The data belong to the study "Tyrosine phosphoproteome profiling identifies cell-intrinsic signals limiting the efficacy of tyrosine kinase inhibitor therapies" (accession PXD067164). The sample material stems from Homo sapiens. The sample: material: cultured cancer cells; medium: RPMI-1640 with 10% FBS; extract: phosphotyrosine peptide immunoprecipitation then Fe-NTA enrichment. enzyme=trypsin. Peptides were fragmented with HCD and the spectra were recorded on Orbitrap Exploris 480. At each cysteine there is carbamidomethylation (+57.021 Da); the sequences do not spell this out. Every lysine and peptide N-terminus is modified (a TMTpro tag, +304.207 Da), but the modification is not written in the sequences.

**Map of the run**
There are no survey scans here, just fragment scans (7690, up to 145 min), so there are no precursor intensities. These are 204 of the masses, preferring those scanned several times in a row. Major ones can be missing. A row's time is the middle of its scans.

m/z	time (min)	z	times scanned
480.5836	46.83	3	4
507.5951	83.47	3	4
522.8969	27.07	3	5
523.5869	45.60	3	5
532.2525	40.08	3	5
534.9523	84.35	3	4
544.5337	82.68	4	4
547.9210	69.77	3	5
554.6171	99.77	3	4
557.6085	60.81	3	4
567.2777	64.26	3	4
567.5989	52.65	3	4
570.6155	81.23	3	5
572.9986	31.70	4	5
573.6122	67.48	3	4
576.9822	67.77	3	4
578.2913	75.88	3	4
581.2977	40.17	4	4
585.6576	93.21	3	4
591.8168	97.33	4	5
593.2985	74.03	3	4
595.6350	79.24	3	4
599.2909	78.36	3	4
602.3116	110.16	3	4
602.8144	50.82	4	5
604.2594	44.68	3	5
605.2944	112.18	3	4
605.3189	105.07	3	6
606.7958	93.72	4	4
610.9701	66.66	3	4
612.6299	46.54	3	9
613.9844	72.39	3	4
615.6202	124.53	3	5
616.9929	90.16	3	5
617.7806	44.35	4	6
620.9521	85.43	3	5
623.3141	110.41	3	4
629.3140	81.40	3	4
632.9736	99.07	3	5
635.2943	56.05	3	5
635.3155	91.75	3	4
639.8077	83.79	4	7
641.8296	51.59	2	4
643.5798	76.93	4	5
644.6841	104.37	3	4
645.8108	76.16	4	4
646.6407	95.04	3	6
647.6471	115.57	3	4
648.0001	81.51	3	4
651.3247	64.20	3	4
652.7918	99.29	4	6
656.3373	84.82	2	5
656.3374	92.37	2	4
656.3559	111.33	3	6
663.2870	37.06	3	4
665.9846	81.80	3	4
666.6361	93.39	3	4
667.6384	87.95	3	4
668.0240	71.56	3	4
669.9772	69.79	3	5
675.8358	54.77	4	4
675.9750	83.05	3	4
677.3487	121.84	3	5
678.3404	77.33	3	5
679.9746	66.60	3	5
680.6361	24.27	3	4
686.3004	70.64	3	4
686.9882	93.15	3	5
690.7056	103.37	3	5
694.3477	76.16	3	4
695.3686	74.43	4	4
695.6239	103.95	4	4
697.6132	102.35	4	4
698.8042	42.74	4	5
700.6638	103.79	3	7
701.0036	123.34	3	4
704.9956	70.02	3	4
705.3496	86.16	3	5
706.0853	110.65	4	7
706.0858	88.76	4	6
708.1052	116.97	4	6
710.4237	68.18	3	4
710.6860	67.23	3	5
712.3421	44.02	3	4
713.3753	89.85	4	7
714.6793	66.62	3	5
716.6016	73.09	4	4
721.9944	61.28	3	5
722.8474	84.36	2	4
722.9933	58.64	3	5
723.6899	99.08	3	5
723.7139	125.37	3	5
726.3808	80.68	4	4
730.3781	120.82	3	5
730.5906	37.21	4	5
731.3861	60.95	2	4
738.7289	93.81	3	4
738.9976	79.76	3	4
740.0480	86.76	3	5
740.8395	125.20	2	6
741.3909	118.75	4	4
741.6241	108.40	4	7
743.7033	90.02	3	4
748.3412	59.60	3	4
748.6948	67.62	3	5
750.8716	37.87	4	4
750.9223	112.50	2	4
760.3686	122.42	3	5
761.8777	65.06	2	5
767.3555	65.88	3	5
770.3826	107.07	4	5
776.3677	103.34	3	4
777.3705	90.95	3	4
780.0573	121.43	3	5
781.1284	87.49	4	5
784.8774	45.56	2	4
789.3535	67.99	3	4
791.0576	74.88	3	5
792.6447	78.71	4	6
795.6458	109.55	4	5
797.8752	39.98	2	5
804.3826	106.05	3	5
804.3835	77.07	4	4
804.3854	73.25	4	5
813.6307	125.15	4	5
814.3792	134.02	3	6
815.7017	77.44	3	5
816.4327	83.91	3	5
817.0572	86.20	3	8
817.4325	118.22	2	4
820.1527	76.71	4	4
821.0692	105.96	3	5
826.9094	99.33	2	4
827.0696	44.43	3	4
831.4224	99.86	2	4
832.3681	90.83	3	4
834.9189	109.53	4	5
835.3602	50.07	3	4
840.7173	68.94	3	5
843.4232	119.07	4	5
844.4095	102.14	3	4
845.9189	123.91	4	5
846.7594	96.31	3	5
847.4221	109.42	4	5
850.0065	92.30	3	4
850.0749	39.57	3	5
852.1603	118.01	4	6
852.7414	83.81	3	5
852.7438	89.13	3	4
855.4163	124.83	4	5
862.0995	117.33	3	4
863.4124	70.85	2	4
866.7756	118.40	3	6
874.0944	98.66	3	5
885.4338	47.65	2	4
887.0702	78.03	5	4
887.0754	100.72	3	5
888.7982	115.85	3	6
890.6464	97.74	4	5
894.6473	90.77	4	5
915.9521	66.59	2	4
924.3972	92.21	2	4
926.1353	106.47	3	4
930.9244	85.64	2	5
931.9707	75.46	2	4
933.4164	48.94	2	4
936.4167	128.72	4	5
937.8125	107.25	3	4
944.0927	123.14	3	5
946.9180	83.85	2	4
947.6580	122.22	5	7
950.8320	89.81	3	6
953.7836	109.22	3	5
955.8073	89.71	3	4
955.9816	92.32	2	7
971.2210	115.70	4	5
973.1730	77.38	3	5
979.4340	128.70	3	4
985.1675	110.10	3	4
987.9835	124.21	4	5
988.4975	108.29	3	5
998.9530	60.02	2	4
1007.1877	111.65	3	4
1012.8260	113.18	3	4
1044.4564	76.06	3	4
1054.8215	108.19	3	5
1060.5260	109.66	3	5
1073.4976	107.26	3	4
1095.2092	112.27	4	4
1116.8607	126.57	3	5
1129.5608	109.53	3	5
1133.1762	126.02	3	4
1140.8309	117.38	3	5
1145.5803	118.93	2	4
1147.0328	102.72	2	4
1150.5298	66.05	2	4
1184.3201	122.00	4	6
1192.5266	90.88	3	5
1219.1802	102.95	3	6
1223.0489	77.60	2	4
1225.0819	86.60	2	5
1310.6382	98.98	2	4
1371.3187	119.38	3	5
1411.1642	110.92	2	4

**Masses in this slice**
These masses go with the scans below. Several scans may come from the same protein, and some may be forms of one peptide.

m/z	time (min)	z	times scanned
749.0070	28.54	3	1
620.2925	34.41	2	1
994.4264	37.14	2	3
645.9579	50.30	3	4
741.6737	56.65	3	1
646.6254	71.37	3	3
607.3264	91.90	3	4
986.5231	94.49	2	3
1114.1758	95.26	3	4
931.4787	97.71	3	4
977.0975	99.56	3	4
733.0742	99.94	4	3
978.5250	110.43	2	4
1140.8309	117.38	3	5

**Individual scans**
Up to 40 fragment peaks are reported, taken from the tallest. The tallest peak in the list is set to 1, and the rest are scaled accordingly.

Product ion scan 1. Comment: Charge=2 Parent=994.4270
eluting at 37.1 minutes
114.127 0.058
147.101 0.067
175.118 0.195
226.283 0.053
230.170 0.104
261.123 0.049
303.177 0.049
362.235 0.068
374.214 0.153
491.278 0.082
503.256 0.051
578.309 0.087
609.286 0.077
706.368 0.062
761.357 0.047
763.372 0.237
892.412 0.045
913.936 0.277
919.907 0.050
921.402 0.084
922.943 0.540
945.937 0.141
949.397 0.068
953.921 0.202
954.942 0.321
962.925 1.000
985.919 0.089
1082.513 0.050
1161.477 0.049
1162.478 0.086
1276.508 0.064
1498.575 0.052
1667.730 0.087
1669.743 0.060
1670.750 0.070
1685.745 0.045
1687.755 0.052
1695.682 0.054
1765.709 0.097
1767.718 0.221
Proposed peptides:
1. GESAGY[Phospho]M[Oxidation]EPYEAQR, probability 0.99
Protein: SH2 domain-containing adapter protein B (SHB, Q15464)
Annotation:
ion	m/z
y1	175.118
y2	303.177
y3	374.214
y4	503.256
y6	763.372
y7	892.412
b1	362.235
b2	491.278
b3	578.309
b5	706.368
b6	949.397
b8-CH4SO	1161.477
a6	921.402

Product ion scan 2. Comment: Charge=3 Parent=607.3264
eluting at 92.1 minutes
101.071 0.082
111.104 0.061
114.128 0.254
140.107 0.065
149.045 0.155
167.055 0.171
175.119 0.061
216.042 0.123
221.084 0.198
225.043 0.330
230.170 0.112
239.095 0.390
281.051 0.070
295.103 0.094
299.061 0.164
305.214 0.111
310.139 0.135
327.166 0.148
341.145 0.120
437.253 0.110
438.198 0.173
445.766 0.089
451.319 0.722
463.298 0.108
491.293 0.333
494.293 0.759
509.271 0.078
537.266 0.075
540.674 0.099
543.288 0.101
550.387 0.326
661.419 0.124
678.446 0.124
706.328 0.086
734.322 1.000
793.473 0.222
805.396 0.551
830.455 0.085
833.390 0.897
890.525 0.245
Proposed peptides:
1. WY[Phospho]VPPDQVK, probability 0.99
Protein: Arf-GAP domain and FG repeat-containing protein 2 (AGFG2, O95081)
Annotation:
ion	m/z
y1	451.319
y2	550.387
y3	678.446
y4	793.473
y5	890.525
y5(2+)	445.766
y6(2+)	494.293
b1	491.293
b2	734.322
b3	833.390
y3-NH3	661.419
y5-NH3(2+)	437.253
a1	463.298
a2	706.328
a3	805.396
int(PPD)	310.139
int(PDQ)	341.145
int(PPDQ)	438.198
int(PPDQV)	537.266
Q immonium	101.071
Y(ph) immonium	216.042
whole tag	305.214

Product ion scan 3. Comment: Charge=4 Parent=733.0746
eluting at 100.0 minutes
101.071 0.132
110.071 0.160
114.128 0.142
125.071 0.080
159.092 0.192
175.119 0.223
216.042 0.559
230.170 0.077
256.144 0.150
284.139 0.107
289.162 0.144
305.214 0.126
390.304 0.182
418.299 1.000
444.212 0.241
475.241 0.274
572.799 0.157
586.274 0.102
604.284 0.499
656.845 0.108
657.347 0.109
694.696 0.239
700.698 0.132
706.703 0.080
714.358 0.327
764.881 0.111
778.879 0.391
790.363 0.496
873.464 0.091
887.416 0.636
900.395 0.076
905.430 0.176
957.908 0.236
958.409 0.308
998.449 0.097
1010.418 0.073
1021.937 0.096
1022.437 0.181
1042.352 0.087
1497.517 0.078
Proposed peptides:
1. LPQDDDRPADEY[Phospho]DQPWEWNR, probability 0.99
Protein: SH2 domain-containing adapter protein B (SHB, Q15464)
Annotation:
ion	m/z
y1	175.119
y2	289.162
y3	475.241
y4	604.284
y5	790.363
y6	887.416
y6(2+)	444.212
b1	418.299
b5	873.464
b7(2+)	572.799
b9(2+)	656.845
b10(2+)	714.358
b11(2+)	778.879
b12(2+)	900.395
b13(2+)	957.908
b14(2+)	1021.937
y4-H2O	586.274
y7-NH3	998.449
a1	390.304
int(PW-CO)	256.144
int(PW)	284.139
Q immonium	101.071
W immonium	159.092
Y(ph) immonium	216.042
whole tag	305.214
b9(2+) 13C	657.347
b13(2+) 13C	958.409
b14(2+) 13C	1022.437

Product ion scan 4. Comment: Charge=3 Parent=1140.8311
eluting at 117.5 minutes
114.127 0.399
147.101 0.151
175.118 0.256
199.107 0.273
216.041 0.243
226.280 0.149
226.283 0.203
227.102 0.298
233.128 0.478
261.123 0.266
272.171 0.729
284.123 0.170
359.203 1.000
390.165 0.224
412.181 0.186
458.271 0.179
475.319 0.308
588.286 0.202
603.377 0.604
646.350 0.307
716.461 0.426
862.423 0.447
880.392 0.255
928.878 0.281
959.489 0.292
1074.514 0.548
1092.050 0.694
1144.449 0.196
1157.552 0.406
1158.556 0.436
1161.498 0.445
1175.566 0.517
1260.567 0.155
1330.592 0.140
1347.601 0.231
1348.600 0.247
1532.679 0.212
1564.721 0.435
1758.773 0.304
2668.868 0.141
Proposed peptides:
1. GIQLY[Phospho]DTPYEPEGQSVDS[Phospho]DSESTVSPR, probability 0.98
Protein: SH2 domain-containing adapter protein B (SHB, Q15464)
Annotation:
ion	m/z
y1	175.118
y2	272.171
y3	359.203
y4	458.271
y6	646.350
y8	862.423
y10	1144.449
y17(2+)	928.878
b2	475.319
b3	603.377
b4	716.461
b5	959.489
b6	1074.514
b7	1175.566
b10	1564.721
y11-H3PO4	1161.498
y12-H3PO4	1260.567
y13-H3PO4	1347.601
y15-H3PO4	1532.679
y17-H3PO4	1758.773
b7-H2O	1157.552
int(TP)	199.107
int(EP)	227.102
int(PY-CO)	233.128
int(PY)	261.123
int(PEG)	284.123
int(PYE)	390.165
int(PEGQ)	412.181
Y(ph) immonium	216.041
b7-H2O 13C	1158.556
y13-H3PO4 13C	1348.600

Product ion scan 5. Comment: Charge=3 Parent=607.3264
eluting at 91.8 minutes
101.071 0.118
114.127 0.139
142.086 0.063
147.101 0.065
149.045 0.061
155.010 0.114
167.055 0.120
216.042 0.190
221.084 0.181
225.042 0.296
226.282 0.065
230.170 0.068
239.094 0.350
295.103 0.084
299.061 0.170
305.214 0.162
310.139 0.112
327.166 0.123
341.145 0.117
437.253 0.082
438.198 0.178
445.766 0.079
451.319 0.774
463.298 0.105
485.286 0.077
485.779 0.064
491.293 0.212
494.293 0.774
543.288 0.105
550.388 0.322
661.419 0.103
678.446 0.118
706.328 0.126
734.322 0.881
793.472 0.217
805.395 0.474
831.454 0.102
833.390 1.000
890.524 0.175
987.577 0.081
The same precursor as scan 2 and at about the same time. Recurring here: that scan's b3, y1, y2, y3, y4, y5, y5(2+) and y6(2+).
Proposed peptides:
1. WY[Phospho]VPPDQVK, probability 0.99
Protein: Arf-GAP domain and FG repeat-containing protein 2 (AGFG2, O95081)
Annotation:
ion	m/z
y1	451.319
y2	550.388
y3	678.446
y4	793.472
y5	890.524
y5(2+)	445.766
y6	987.577
y6(2+)	494.293
b1	491.293
b2	734.322
b3	833.390
y3-NH3	661.419
y5-NH3(2+)	437.253
y6-H2O(2+)	485.286
y6-NH3(2+)	485.779
a1	463.298
a2	706.328
a3	805.395
int(PPD)	310.139
int(PDQ)	341.145
int(PPDQ)	438.198
Q immonium	101.071
Y(ph) immonium	216.042
whole tag	305.214

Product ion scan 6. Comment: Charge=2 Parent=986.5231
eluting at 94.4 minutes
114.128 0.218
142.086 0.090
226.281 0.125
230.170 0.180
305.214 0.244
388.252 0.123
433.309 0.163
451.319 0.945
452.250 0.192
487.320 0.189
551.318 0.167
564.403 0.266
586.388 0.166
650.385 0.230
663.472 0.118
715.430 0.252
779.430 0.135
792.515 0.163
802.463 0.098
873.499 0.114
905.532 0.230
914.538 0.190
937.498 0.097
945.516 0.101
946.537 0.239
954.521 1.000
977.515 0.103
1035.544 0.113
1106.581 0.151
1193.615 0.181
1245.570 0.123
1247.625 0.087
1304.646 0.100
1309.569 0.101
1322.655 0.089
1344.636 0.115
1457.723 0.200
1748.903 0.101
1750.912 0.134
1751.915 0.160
Proposed peptides:
1. M[Oxidation]VVESAY[Phospho]EVIK, probability 0.99
Protein: L-lactate dehydrogenase B chain (LDHB, P07195)
Annotation:
ion	m/z
y1	451.319
y2	564.403
y3	663.472
y4	792.515
y5	1035.544
y6	1106.581
y7	1193.615
y8	1322.655
b1	452.250
b2	551.318
b3	650.385
b4	779.430
b6	937.498
b8	1309.569
y1-H2O	433.309
y8-H2O	1304.646
b2-CH4SO	487.320
b3-CH4SO	586.388
b4-CH4SO	715.430
b5-CH4SO	802.463
b6-CH4SO	873.499
b8-CH4SO	1245.570
b9-CH4SO	1344.636
b10-CH4SO	1457.723
precursor-CH4SO(2+)	954.521
precursor-H2O(2+)	977.515
whole tag	305.214

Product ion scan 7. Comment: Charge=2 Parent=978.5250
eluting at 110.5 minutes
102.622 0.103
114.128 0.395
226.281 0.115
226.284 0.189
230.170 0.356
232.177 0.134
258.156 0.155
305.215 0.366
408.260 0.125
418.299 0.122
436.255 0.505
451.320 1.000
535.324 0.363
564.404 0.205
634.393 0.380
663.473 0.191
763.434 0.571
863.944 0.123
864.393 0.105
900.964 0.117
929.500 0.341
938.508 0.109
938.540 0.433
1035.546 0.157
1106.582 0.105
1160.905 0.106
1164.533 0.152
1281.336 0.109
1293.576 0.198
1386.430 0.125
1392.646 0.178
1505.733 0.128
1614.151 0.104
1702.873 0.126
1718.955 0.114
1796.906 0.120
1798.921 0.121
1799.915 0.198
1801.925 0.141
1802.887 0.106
Relative to scan 6, this peptide measures about 16.00 Da lighter. Recurring here: scan 6's y1, y2, y3, y5 and y6. Shifted by that mass: that scan's b1 to 436.255, b2 to 535.324, b3 to 634.393, b4 to 763.434, b8 to 1293.576.
Proposed peptides:
1. MVVESAY[Phospho]EVIK, probability 0.99
Protein: L-lactate dehydrogenase B chain (LDHB, P07195)
Annotation:
ion	m/z
y1	451.320
y2	564.404
y3	663.473
y5	1035.546
y6	1106.582
b1	436.255
b2	535.324
b3	634.393
b4	763.434
b7	1164.533
b8	1293.576
b9	1392.646
b10	1505.733
a1	408.260
whole tag	305.215

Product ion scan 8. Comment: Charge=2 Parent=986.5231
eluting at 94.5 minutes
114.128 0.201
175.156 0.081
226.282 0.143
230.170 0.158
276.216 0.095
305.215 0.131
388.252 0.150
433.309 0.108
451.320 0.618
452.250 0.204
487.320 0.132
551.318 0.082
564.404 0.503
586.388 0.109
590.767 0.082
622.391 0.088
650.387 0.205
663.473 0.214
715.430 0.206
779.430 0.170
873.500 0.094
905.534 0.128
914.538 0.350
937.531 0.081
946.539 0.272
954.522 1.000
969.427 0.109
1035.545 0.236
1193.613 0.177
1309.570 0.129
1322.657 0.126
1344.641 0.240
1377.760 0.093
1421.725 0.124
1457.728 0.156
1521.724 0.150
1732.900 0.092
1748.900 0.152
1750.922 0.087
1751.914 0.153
Same precursor as scan 6 and at about the same time. The peaks in common include that scan's b4, b8, y1, y2, y3, y5, y7 and y8.
Proposed peptides:
1. M[Oxidation]VVESAY[Phospho]EVIK, probability 0.99
Protein: L-lactate dehydrogenase B chain (LDHB, P07195)
Annotation:
ion	m/z
y1	451.320
y2	564.404
y3	663.473
y5	1035.545
y7	1193.613
y8	1322.657
y9	1421.725
b1	452.250
b2	551.318
b3	650.387
b4	779.430
b8	1309.570
b10	1521.724
y1-H2O	433.309
b2-CH4SO	487.320
b3-CH4SO	586.388
b4-CH4SO	715.430
b6-CH4SO	873.500
b9-CH4SO	1344.641
b10-CH4SO	1457.728
a3	622.391
precursor-H3PO4(2+)	937.531
precursor-CH4SO(2+)	954.522
whole tag	305.215

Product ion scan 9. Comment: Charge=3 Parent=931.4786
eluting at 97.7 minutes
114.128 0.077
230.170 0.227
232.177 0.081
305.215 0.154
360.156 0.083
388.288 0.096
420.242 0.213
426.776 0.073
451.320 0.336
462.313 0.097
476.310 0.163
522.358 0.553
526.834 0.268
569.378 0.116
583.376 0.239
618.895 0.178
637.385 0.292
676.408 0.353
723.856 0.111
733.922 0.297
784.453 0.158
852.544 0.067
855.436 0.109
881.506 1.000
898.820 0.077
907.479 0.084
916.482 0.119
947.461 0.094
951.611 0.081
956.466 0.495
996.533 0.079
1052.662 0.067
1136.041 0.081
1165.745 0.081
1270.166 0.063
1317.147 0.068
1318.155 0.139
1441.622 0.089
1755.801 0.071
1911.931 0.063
Proposed peptides:
1. DKVTIADDY[Phospho]SDPFDAK, probability 0.98
Protein: SH2 domain-containing adapter protein B (SHB, Q15464)
Annotation:
ion	m/z
y1	451.320
y2	522.358
y3	637.385
y4	784.453
y5	881.506
y6	996.533
y9	1441.622
b1	420.242
b2	852.544
b2(2+)	426.776
b3	951.611
b3(2+)	476.310
b4	1052.662
b4(2+)	526.834
b5	1165.745
b5(2+)	583.376
b6(2+)	618.895
b7(2+)	676.408
b8(2+)	733.922
b9(2+)	855.436
b11	1911.931
b11(2+)	956.466
b14(2+)	1136.041
b11-H2O(2+)	947.461
precursor-H3PO4(3+)	898.820
int(DPF)	360.156
whole tag	305.215

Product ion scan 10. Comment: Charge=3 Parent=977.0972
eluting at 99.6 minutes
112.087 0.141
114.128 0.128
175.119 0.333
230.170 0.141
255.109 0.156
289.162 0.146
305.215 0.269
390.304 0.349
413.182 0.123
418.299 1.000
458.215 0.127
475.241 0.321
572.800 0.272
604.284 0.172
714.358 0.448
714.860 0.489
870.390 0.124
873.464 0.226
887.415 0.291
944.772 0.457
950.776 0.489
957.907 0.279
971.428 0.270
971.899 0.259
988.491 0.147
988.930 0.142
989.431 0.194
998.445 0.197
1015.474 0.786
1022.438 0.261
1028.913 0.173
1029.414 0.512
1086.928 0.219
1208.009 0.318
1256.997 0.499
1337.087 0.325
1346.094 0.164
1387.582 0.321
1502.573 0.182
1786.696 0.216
The same neutral mass as scan 3, in a different charge state and at about the same time. The peaks in common include scan 3's b7(2+), b10(2+), b13(2+), y1, y2, y3, y4 and y6.
Proposed peptides:
1. LPQDDDRPADEY[Phospho]DQPWEWNR, probability 0.99
Protein: SH2 domain-containing adapter protein B (SHB, Q15464)
Annotation:
ion	m/z
y1	175.119
y2	289.162
y3	475.241
y4	604.284
y6	887.415
y7	1015.474
y10	1502.573
y15(2+)	1028.913
b1	418.299
b5	873.464
b6	988.491
b7(2+)	572.800
b10(2+)	714.358
b13(2+)	957.907
y3-NH3	458.215
y6-NH3	870.390
y7-NH3	998.445
a1	390.304
precursor-NH3(3+)	971.428
int(PWE)	413.182
R-NH3 immonium	112.087
whole tag	305.215
b10(2+) 13C	714.860

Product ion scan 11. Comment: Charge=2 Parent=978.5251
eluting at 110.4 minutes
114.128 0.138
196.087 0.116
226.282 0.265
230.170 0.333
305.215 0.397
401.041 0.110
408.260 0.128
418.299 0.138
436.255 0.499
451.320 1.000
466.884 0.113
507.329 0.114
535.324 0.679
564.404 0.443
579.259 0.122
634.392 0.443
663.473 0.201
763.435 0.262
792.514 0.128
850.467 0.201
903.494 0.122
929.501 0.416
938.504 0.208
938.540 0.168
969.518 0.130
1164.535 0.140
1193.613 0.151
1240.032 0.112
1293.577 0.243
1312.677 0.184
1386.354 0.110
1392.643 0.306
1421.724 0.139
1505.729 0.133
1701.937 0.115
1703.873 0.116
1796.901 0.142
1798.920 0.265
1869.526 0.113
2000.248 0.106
Same precursor as scan 7 and at about the same time. The peaks in common include that scan's b4, b7, b8, b9, b10, y1, y2 and y3.
Proposed peptides:
1. MVVESAY[Phospho]EVIK, probability 0.99
Protein: L-lactate dehydrogenase B chain (LDHB, P07195)
Annotation:
ion	m/z
y1	451.320
y2	564.404
y3	663.473
y4	792.514
y7	1193.613
y9	1421.724
b1	436.255
b2	535.324
b3	634.392
b4	763.435
b5	850.467
b7	1164.535
b8	1293.577
b9	1392.643
b10	1505.729
b6-H2O	903.494
a1	408.260
a2	507.329
precursor-H2O(2+)	969.518
whole tag	305.215

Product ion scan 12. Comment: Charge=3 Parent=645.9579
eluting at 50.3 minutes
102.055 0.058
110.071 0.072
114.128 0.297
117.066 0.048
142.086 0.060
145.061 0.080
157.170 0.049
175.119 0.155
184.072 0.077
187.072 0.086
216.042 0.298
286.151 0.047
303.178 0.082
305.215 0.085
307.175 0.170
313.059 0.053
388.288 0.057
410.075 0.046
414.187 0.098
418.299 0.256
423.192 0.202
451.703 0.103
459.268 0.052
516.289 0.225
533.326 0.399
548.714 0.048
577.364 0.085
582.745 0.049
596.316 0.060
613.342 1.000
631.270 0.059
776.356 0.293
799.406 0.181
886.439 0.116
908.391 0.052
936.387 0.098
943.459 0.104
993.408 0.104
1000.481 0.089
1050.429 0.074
Proposed peptides:
1. LDY[Phospho]CGGSGEPGGVQR, probability 0.99
Protein: SH2 domain-containing adapter protein B (SHB, Q15464)
Annotation:
ion	m/z
y1	175.119
y2	303.178
y4	459.268
y5	516.289
y6	613.342
y6(2+)	307.175
y8	799.406
y9	886.439
y10	943.459
y11	1000.481
b1	418.299
b2	533.326
b3	776.356
b4	936.387
b5	993.408
b6	1050.429
y2-NH3	286.151
y6-NH3	596.316
a4	908.391
int(GS-CO)	117.066
int(GS)	145.061
int(GE)	187.072
E immonium	102.055
Y(ph) immonium	216.042
whole tag	305.215

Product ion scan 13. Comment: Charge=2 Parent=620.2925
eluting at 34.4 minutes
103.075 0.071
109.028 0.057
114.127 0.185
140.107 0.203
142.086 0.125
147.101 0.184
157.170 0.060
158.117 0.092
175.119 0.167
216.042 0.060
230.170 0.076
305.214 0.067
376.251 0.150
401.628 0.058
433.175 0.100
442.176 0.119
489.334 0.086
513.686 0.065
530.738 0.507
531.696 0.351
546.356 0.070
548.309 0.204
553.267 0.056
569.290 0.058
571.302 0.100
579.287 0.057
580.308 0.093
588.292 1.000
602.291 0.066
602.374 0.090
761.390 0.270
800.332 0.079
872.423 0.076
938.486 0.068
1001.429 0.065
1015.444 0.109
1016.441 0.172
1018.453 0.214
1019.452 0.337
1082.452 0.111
Proposed peptides:
1. ALGY[Phospho]M[Oxidation]ER, probability 0.90
Protein: General transcription factor 3C polypeptide 3 (GTF3C3, Q9Y5Q9)
Annotation:
ion	m/z
y1	175.119
b1	376.251
b2	489.334
b3	546.356
y6-CH4SO	800.332
b5-CH4SO	872.423
precursor-H3PO4(2+)	571.302
precursor-CH4SO(2+)	588.292
Y(ph) immonium	216.042
whole tag	305.214

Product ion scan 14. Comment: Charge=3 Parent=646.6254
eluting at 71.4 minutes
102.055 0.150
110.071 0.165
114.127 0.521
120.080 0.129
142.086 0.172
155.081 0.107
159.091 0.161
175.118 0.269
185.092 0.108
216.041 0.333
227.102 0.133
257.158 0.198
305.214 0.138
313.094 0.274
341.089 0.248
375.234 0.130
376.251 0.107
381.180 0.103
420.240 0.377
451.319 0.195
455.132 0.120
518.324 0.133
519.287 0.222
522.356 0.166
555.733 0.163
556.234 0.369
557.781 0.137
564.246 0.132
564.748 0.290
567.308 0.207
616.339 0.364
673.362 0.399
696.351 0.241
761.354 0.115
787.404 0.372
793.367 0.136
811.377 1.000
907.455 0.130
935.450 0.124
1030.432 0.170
Proposed peptides:
1. DFEDPY[Phospho]NGPGSSLR, probability 0.99
Protein: SH2 domain-containing adapter protein B (SHB, Q15464)
Annotation:
ion	m/z
y1	175.118
y3	375.234
y5	519.287
y6	616.339
y7	673.362
y8	787.404
y9	1030.432
y10(2+)	564.246
b1	420.240
b2	567.308
b3	696.351
b4	811.377
y10-NH3(2+)	555.733
b4-H2O	793.367
int(GP)	155.081
int(PY[Phospho]-CO)	313.094
int(PY[Phospho])	341.089
int(PY[Phospho]N)	455.132
E immonium	102.055
F immonium	120.080
Y(ph) immonium	216.041
whole tag	305.214

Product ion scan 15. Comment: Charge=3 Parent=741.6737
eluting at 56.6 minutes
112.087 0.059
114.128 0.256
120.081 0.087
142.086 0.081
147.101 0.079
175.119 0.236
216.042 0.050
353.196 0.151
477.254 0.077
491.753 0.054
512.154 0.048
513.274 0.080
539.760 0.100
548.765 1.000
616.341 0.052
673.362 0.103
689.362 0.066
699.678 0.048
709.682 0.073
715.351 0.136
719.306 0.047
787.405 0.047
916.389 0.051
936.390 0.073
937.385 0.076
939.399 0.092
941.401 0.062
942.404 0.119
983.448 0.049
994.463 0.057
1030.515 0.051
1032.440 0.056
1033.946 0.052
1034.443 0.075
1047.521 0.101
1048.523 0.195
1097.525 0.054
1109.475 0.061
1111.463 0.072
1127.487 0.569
Against scan 14, the neutral mass is about 285.14 Da heavier. The peaks in common include that scan's y1, y6, y7 and y8.
Proposed peptides:
1. ERDFEDPY[Phospho]NGPGSSLR, probability 0.90
Protein: SH2 domain-containing adapter protein B (SHB, Q15464)
Annotation:
ion	m/z
y1	175.119
y6	616.341
y7	673.362
y8	787.405
y10	1127.487
b3(2+)	353.196
b6(2+)	548.765
y10-H2O	1109.475
b6-H2O(2+)	539.760
int(PY[Phospho]NG)	512.154
R-NH3 immonium	112.087
F immonium	120.081
Y(ph) immonium	216.042

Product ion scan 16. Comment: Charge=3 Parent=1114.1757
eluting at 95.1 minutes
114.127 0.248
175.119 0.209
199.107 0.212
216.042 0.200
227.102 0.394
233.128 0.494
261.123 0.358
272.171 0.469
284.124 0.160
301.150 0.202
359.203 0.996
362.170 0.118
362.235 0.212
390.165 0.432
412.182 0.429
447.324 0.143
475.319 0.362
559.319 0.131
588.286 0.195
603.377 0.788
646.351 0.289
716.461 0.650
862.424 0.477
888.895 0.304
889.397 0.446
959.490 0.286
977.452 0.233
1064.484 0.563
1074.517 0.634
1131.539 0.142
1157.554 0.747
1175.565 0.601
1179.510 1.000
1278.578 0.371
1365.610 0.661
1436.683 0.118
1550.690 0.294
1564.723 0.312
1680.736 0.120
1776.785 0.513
Compared with scan 4, the neutral mass is about 79.97 Da lighter. Recurring here: scan 4's b6, b7, b10, y1, y2, y3, y6 and y8. Moved by the same mass, divided by the ion's charge: scan 4's y10 to 1064.484, y17(2+) to 888.895.
Proposed peptides:
1. GIQLY[Phospho]DTPYEPEGQSVDSDSESTVSPR, probability 0.99
Protein: SH2 domain-containing adapter protein B (SHB, Q15464)
Annotation:
ion	m/z
y1	175.119
y2	272.171
y3	359.203
y5	559.319
y6	646.351
y8	862.424
y9	977.452
y10	1064.484
y11	1179.510
y12	1278.578
y13	1365.610
y15	1550.690
y17	1776.785
y17(2+)	888.895
b1	362.235
b2	475.319
b3	603.377
b4	716.461
b5	959.490
b6	1074.517
b7	1175.565
b10	1564.723
b7-H2O	1157.554
a2	447.324
int(TP)	199.107
int(EP)	227.102
int(PY-CO)	233.128
int(PY)	261.123
int(PEG)	284.124
int(TPY)	362.170
int(PYE)	390.165
int(PEGQ)	412.182
Y(ph) immonium	216.042
y17(2+) 13C	889.397

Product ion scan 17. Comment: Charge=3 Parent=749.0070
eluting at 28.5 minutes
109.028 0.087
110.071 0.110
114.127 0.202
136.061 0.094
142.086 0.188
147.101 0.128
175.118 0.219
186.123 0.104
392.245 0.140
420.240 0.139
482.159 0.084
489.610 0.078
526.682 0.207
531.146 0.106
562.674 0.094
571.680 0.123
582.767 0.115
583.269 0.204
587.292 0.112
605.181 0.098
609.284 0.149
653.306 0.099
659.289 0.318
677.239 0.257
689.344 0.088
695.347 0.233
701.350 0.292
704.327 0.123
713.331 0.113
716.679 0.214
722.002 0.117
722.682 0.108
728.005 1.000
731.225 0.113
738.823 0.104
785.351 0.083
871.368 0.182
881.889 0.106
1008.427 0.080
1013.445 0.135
Proposed peptides:
1. DM[Oxidation]NSPTDRHPDGY[Phospho]LAR, probability 0.90
Protein: SLIT-ROBO Rho GTPase-activating protein 1 (SRGAP1, Q7Z6B7)
Annotation:
ion	m/z
y1	175.118
y5	659.289
y7	871.368
y8	1008.427
y9(2+)	582.767
b1	420.240
b11-NH3(2+)	785.351
a1	392.245
H immonium	110.071

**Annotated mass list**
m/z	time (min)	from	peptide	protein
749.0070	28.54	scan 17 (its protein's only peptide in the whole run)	DM[Oxidation]NSPTDRHPDGY[Phospho]LAR	SRGAP1 (rests on one peptide)
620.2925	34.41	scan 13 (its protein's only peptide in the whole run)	ALGY[Phospho]M[Oxidation]ER	GTF3C3 (rests on one peptide)
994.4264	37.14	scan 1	GESAGY[Phospho]M[Oxidation]EPYEAQR	SHB
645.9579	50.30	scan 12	LDY[Phospho]CGGSGEPGGVQR	SHB
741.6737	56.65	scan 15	ERDFEDPY[Phospho]NGPGSSLR	SHB
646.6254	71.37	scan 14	DFEDPY[Phospho]NGPGSSLR	SHB
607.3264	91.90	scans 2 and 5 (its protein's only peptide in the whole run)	WY[Phospho]VPPDQVK	AGFG2 (rests on one peptide)
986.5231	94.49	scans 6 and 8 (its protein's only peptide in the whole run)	M[Oxidation]VVESAY[Phospho]EVIK	LDHB (rests on one peptide)
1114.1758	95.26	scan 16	GIQLY[Phospho]DTPYEPEGQSVDSDSESTVSPR	SHB
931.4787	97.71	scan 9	DKVTIADDY[Phospho]SDPFDAK	SHB
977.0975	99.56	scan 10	LPQDDDRPADEY[Phospho]DQPWEWNR	SHB
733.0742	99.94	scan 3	LPQDDDRPADEY[Phospho]DQPWEWNR	SHB
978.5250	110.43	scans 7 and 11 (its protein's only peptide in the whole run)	MVVESAY[Phospho]EVIK	LDHB (rests on one peptide)
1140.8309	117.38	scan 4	GIQLY[Phospho]DTPYEPEGQSVDS[Phospho]DSESTVSPR	SHB

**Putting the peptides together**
- Scans 1, 3, 4, 9, 10, 12, 14, 15 and 16: 7 peptides of SH2 domain-containing adapter protein B (SHB, Q15464). These scans cover residues 89-104, 112-126, 238-253, 263-276, 293-319 and 325-344 of its 509 residues.